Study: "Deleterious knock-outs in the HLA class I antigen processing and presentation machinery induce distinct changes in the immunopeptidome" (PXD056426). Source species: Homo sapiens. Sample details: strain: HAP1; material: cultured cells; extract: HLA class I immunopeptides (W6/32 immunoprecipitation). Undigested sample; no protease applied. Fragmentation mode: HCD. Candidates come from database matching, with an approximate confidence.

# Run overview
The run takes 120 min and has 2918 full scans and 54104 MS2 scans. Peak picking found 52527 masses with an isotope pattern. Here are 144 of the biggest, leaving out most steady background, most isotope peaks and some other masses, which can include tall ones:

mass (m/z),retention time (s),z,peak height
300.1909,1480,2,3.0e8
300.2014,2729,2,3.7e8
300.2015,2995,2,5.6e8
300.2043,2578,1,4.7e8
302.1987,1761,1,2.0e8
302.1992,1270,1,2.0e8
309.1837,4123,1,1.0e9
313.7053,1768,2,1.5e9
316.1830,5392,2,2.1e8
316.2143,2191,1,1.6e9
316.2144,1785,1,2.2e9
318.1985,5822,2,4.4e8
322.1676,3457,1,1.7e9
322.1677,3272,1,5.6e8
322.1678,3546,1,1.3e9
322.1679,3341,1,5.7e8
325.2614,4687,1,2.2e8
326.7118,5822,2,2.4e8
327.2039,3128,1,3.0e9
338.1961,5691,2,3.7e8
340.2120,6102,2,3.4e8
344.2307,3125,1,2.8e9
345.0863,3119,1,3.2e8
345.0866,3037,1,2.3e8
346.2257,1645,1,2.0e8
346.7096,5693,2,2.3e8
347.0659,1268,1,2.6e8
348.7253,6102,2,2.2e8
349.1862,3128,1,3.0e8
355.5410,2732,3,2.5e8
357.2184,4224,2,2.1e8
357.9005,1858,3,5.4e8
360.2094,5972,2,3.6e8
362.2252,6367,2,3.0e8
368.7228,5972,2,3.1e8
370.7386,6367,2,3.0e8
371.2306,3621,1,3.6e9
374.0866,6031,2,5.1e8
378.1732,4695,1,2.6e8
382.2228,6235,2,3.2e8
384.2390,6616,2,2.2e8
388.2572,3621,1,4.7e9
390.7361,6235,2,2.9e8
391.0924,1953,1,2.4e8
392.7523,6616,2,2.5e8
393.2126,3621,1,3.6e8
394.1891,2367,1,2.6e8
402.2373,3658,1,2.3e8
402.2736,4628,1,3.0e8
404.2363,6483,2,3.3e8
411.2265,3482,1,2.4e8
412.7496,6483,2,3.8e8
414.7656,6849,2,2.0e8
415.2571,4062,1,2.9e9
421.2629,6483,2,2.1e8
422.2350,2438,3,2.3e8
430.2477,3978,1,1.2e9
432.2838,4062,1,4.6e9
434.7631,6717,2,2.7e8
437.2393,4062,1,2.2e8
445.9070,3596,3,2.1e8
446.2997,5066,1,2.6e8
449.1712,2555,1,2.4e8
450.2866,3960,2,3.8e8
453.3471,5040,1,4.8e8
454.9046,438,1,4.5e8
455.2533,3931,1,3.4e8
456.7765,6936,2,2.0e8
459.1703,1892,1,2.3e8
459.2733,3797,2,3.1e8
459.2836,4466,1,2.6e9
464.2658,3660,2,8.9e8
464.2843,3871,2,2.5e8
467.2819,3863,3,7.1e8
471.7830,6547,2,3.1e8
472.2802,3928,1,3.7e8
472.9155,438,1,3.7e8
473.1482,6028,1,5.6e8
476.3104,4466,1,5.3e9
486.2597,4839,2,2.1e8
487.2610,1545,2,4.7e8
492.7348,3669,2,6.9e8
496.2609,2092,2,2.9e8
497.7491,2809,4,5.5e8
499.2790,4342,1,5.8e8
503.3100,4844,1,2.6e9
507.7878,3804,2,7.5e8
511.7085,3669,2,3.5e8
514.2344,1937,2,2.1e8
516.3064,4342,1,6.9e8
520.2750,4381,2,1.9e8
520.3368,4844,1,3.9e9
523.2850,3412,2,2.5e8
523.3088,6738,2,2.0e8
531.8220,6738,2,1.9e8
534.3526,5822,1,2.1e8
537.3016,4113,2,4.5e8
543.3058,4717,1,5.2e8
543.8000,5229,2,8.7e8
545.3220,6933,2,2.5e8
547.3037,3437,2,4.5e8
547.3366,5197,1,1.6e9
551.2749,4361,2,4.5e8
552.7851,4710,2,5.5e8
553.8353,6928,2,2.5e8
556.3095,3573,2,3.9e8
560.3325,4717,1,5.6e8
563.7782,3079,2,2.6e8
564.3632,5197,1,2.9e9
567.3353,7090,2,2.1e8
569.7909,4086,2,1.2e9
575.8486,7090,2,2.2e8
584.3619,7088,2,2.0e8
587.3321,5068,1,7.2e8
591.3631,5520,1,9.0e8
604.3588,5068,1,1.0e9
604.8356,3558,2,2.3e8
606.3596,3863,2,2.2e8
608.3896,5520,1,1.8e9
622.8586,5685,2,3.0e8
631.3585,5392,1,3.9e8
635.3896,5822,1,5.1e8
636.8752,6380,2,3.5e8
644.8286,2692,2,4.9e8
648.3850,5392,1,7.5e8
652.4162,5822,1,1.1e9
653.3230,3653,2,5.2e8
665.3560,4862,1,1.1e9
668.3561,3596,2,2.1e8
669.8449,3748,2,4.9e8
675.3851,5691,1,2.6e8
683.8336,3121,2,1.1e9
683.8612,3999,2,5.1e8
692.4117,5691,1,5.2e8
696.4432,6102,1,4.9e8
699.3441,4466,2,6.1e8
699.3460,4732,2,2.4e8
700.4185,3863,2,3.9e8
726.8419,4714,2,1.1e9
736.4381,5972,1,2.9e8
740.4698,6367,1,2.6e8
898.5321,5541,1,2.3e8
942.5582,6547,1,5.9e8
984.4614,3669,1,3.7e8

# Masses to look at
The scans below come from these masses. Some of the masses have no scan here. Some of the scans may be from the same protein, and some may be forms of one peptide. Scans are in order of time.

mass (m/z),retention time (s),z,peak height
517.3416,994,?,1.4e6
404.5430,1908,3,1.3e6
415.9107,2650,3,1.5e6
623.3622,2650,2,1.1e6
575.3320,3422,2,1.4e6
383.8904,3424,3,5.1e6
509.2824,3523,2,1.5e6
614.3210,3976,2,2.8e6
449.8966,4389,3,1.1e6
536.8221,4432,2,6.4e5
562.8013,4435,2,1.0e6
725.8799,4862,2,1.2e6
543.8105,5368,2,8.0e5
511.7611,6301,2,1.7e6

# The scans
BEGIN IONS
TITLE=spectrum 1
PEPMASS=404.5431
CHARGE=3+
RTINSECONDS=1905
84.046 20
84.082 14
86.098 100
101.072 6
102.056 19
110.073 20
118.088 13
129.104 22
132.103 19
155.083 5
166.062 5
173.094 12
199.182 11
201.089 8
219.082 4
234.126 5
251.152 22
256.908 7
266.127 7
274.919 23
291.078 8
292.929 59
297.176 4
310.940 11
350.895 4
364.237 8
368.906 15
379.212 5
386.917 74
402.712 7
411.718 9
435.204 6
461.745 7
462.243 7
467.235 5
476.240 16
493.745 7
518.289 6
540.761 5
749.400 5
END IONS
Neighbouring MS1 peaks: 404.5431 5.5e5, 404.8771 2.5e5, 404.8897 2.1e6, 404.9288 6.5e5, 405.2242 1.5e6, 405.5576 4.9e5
Peak assignments: 132.103 y1 +L, 201.089 b2 +AE, 411.718 b7++, 476.240 b8++ +E, 540.761 b9++ +E, 402.712 b7-H2O++, 467.235 b8-H2O++, 173.094 a2, 84.046 imm. E-H2O, 86.098 imm. L/I, 101.072 imm. Q, 102.056 imm. E, 110.073 imm. H
Assignment: AELRHSQEEL
How sure: 0.90
Source protein: Enhancer of mRNA-decapping protein 4 (EDC4, Q6P2E9)

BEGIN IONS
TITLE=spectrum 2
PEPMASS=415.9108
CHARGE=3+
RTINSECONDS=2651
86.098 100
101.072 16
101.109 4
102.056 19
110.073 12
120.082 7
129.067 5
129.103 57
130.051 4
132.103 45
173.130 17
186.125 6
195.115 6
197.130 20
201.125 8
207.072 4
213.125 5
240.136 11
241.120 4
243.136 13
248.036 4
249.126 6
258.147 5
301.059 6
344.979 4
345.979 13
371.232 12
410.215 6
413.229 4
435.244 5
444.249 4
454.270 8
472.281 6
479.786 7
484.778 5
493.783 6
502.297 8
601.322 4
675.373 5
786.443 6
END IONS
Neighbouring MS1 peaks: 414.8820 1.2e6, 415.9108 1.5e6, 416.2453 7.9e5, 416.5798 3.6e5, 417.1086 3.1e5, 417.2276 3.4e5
Peak assignments: 132.103 y1 +I, 258.147 b2 +KE, 371.232 b3 +I, 472.281 b4 +T, 601.322 b5 +E, 786.443 b7 +GK, 444.249 b8++ +T, 493.783 b9++ +V, 243.136 y2-NH3, 240.136 b2-H2O, 241.120 b2-NH3, 454.270 b4-H2O, 435.244 b8-H2O++, 484.778 b9-H2O++, 101.109 a1, 173.130 int. TV-CO, 186.125 int. GK, 201.125 int. TV, 86.098 imm. L/I, 101.072 imm. Q, 102.056 imm. E
Assignment: KEITEGKTVQI
How sure: 0.99
Source protein: Uridine-cytidine kinase 2 (UCK2, Q9BZX2)

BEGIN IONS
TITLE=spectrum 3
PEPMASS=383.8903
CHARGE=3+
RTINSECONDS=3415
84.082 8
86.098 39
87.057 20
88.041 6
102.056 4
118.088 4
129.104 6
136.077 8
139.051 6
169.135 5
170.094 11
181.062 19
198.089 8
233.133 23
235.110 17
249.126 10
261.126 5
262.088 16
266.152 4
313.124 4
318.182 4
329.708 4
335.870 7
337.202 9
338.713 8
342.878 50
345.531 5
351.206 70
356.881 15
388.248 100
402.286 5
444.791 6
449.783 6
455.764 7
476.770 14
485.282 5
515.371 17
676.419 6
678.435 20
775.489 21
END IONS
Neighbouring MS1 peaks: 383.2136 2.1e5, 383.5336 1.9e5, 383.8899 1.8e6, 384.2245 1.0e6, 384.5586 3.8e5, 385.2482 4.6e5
Peak assignments: 118.088 y1 +V, 402.286 y3 +RK, 515.371 y4 +L, 678.435 y5 +Y, 775.489 y6 +P, 388.248 y6++, 444.791 y7++ +I, 262.088 b2 +NM[+15.9949], 198.089 b2-CH4SO, 87.057 a1, 233.133 int. M[+15.9949]I-CO, 261.126 int. M[+15.9949]I, 84.082 imm. K-NH3, 86.098 imm. L/I, 136.077 imm. Y
Assignment: NM[+15.9949]IPYLRKV
How sure: 0.99
Source protein: Kinetochore-associated protein 1 (KNTC1, P50748)

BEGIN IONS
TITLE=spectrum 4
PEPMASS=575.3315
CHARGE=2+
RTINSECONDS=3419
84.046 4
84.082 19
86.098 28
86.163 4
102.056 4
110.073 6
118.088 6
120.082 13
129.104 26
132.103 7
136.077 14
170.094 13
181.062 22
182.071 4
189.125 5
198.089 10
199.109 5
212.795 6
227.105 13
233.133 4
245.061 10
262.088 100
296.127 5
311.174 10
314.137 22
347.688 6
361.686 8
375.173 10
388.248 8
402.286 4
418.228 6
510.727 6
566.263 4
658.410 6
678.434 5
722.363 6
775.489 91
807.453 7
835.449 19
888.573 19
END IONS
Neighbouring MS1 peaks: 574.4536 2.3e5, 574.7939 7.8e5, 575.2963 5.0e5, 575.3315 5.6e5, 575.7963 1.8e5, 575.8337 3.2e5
Same neutral mass as scan 3, in a different charge state and at about the same time. Recurring here: that scan's b2, y1, y3, y5, y6 and y6++.
Peak assignments: 118.088 y1 +V, 402.286 y3 +RK, 678.434 y5 +YL, 775.489 y6 +P, 388.248 y6++, 888.573 y7 +I, 262.088 b2 +NM[+15.9949], 375.173 b3 +I, 198.089 b2-CH4SO, 245.061 b2-NH3, 311.174 b3-CH4SO, 658.410 int. PYLRK, 84.082 imm. K-NH3, 86.098 imm. L/I, 136.077 imm. Y
Assignment: NM[+15.9949]IPYLRKV
How sure: 0.99
Source protein: Kinetochore-associated protein 1 (KNTC1, P50748)

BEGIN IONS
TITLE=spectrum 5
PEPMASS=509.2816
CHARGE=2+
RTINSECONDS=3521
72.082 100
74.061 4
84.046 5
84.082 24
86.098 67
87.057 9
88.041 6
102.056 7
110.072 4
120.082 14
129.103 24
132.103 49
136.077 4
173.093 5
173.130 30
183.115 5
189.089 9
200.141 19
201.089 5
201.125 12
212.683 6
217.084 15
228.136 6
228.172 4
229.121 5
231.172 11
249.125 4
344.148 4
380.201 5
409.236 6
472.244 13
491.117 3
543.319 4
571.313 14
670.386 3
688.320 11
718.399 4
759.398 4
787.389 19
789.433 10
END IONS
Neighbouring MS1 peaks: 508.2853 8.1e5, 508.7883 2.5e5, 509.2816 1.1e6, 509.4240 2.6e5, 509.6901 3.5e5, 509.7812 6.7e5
Peak assignments: 132.103 y1 +L, 231.172 y2 +V, 217.084 b2 +SE, 688.320 b6, 787.389 b7 +V, 189.089 a2, 759.398 a7, 201.125 int. EV-CO, 228.172 int. VK, 229.121 int. EV, 344.148 int. EDV, 472.244 int. VKED, 72.082 imm. V, 84.046 imm. E-H2O, 84.082 imm. K-NH3, 86.098 imm. L/I, 88.041 imm. D, 102.056 imm. E
Assignment: SEVKEDVVL
How sure: 0.99
Source protein: Centriolar coiled-coil protein of 110 kDa (CCP110, O43303)

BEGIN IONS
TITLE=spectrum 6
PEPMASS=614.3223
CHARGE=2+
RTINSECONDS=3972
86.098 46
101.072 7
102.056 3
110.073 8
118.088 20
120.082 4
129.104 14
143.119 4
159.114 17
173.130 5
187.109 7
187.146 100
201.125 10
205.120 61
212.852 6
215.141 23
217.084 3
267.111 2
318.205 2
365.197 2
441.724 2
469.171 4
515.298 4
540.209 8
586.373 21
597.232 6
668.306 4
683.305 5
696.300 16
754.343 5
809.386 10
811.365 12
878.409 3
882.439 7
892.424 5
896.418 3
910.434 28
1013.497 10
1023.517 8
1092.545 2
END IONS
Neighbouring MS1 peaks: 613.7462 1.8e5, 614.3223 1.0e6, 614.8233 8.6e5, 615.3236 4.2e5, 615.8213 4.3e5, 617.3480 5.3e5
Peak assignments: 118.088 y1 +V, 205.120 y2 +S, 318.205 y3 +I, 1013.497 y10, 215.141 b2 +TL, 683.305 b6, 754.343 b7 +A, 811.365 b8 +G, 910.434 b9 +V, 1023.517 b10 +I, 187.109 y2-H2O, 892.424 b9-H2O, 1092.545 b11-H2O, 187.146 a2, 882.439 a9, 173.130 int. LS-CO, 201.125 int. LS, 267.111 int. EH, 365.197 int. HAGV, 469.171 int. SDEH, 86.098 imm. L/I, 102.056 imm. E, 110.073 imm. H
Assignment: TLSDEHAGVISV
How sure: 0.99
Source protein: Ragulator complex protein LAMTOR5 (LAMTOR5, O43504)

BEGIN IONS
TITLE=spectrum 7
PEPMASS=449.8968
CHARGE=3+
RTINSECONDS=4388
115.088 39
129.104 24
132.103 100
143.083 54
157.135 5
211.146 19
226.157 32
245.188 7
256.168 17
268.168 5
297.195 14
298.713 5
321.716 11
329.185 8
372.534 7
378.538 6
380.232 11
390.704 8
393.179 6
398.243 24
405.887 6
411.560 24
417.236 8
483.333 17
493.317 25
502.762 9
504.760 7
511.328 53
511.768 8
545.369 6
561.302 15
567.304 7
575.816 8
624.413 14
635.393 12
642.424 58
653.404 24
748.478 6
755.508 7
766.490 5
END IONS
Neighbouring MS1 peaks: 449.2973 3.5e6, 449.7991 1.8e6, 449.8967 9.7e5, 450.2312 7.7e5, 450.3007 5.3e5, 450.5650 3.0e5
Peak assignments: nothing assigned
Assignment: unknown

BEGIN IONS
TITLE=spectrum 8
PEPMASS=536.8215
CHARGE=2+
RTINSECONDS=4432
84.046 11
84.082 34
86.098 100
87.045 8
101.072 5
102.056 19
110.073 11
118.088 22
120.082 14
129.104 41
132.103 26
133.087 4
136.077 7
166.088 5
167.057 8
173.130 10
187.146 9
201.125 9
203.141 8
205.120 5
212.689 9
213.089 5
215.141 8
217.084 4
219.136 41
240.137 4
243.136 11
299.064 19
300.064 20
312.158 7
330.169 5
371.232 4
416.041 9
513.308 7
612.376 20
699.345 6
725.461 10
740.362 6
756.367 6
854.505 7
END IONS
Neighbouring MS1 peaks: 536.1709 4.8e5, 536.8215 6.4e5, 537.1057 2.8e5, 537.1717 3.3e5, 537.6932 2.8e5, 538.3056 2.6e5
Peak assignments: 118.088 y1 +V, 219.136 y2 +T, 371.232 b3 +KEI, 513.308 b5 +AA, 612.376 b6 +V, 725.461 b7 +I, 854.505 b8 +E, 201.125 y2-H2O, 330.169 y3-H2O, 240.137 b2-H2O, 215.141 int. EI-CO, 243.136 int. EI, 84.046 imm. E-H2O, 84.082 imm. K-NH3, 86.098 imm. L/I, 102.056 imm. E
Assignment: KEIAAVIETV
How sure: 0.99
Source protein: COMM domain-containing protein 6 (COMMD6, Q7Z4G1)

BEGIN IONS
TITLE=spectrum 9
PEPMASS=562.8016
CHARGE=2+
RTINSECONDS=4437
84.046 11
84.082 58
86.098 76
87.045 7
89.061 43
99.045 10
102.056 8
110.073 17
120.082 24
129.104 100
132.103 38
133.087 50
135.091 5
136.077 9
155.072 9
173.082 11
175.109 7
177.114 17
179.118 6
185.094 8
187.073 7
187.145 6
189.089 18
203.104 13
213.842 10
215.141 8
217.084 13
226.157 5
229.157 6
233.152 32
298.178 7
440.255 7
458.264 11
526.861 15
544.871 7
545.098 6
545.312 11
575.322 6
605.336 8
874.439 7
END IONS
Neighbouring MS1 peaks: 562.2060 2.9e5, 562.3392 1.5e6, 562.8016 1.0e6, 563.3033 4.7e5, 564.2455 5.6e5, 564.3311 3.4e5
Peak assignments: 132.103 y1 +L, 233.152 y2 +T, 217.084 b2 +SE, 458.264 b4 +KL, 605.336 b5 +F, 215.141 y2-H2O, 440.255 b4-H2O, 874.439 b8-H2O, 189.089 a2, 84.046 imm. E-H2O, 84.082 imm. K-NH3, 86.098 imm. L/I, 102.056 imm. E, 120.082 imm. F
Assignment: SEKLFGETTL
How sure: 0.75
Other possibilities: KTDIFGETTL (0.25)
The fragments do not clearly separate these candidates.
Source protein: Kinetochore-associated protein 1 (KNTC1, P50748), if the peptide is right

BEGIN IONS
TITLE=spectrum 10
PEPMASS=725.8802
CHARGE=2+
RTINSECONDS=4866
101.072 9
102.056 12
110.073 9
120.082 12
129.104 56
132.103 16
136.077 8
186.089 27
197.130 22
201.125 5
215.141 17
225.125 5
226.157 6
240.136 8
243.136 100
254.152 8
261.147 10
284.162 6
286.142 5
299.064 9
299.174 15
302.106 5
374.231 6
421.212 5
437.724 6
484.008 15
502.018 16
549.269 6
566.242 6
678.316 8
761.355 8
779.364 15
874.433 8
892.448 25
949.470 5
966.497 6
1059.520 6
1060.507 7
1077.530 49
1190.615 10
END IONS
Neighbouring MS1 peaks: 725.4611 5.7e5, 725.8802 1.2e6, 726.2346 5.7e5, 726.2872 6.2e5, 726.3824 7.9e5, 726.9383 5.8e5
Peak assignments: 132.103 y1 +L, 261.147 y2 +E, 374.231 y3 +I, 421.212 b3 +KEY, 549.269 b4 +Q, 678.316 b5 +E, 779.364 b6 +T, 892.448 b7 +I, 949.470 b8 +G, 1077.530 b9 +Q, 1190.615 b10 +I, 243.136 y2-H2O, 240.136 b2-H2O, 761.355 b6-H2O, 874.433 b7-H2O, 437.724 b7-H2O++, 1059.520 b9-H2O, 1060.507 b9-NH3, 186.089 int. GQ, 197.130 int. TI-H2O, 215.141 int. TI, 299.174 int. IGQ, 101.072 imm. Q, 102.056 imm. E, 136.077 imm. Y
Assignment: KEYQETIGQIEL
How sure: 0.99
Source protein: Intermediate filament family orphan 2 (IFFO2, Q5TF58)

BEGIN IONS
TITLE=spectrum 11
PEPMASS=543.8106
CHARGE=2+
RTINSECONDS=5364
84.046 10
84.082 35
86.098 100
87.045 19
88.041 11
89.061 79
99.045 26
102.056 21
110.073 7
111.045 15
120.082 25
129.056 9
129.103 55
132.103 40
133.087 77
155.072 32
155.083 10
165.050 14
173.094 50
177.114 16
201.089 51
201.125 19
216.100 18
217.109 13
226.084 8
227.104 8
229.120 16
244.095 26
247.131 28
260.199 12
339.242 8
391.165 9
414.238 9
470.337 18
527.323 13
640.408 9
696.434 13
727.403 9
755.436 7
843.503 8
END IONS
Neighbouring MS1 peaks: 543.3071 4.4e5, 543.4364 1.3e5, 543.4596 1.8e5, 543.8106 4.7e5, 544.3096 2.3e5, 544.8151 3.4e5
Peak assignments: 132.103 y1 +L, 247.131 y2 +D, 201.089 b2 +AE, 727.403 b7, 229.120 y2-H2O, 755.436 y7-H2O, 173.094 a2, 414.238 int. LGKD, 84.046 imm. E-H2O, 84.082 imm. K-NH3, 86.098 imm. L/I, 88.041 imm. D, 102.056 imm. E
Assignment: AELGKDLIDL
How sure: 0.90
Other possibilities: VSVQLEALDI (0.05)
The fragments do not clearly separate these candidates.
Source protein: Tectonic-like complex member MKS1 (MKS1, Q9NXB0)
Probable second peptide in the scan: NEFPEPIKL (2+, m/z 543.80): 244.095 b2, 260.199 y2, 391.165 b3, 470.337 y4, 696.434 y6, 843.503 y7

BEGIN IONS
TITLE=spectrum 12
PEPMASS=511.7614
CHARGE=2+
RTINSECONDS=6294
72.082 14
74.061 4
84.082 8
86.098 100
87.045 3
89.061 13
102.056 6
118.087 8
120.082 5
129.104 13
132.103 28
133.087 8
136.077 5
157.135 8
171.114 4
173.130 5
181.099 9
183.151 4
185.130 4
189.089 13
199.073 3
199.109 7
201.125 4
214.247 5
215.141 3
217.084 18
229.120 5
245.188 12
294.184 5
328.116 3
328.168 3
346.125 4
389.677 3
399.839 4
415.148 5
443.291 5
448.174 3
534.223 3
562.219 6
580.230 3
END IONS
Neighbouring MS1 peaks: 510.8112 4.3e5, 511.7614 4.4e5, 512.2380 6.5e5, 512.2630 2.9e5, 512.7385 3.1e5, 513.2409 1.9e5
Peak assignments: 132.103 y1 +L, 245.188 y2 +L, 443.291 y4 +PT, 217.084 b2 +SE, 346.125 b3 +E, 580.230 b5 +SF, 199.073 b2-H2O, 328.116 b3-H2O, 415.148 b4-H2O, 562.219 b5-H2O, 189.089 a2, 171.114 int. PT-CO, 181.099 int. PT-H2O, 199.109 int. PT, 215.141 int. TL, 74.061 imm. T, 86.098 imm. L/I, 102.056 imm. E, 120.082 imm. F
Assignment: SEESFPTLL
How sure: 0.99
Source protein: Kinetochore-associated protein 1 (KNTC1, P50748)

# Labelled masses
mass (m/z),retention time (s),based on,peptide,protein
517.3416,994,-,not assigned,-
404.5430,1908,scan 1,AELRHSQEEL,EDC4
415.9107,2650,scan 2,KEITEGKTVQI,UCK2
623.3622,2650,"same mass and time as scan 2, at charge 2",KEITEGKTVQI,UCK2
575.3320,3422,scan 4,NM[+15.9949]IPYLRKV,KNTC1
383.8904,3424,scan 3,NM[+15.9949]IPYLRKV,KNTC1
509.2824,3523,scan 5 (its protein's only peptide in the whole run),SEVKEDVVL,CCP110 (rests on one peptide)
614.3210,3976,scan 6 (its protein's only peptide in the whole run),TLSDEHAGVISV,LAMTOR5 (rests on one peptide)
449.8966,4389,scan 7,not assigned,-
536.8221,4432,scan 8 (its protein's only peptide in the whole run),KEIAAVIETV,COMMD6 (rests on one peptide)
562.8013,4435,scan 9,SEKLFGETTL (uncertain),"KNTC1, if the peptide is right"
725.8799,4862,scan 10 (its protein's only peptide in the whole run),KEYQETIGQIEL,IFFO2 (rests on one peptide)
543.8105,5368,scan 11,AELGKDLIDL,MKS1
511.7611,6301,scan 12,SEESFPTLL,KNTC1

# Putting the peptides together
- Scans 3, 4 and 12: 2 peptides of Kinetochore-associated protein 1 (KNTC1, P50748). These scans cover residues 1613-1621 and 1990-1998 of its 2209 residues. Scan 9 may belong here too.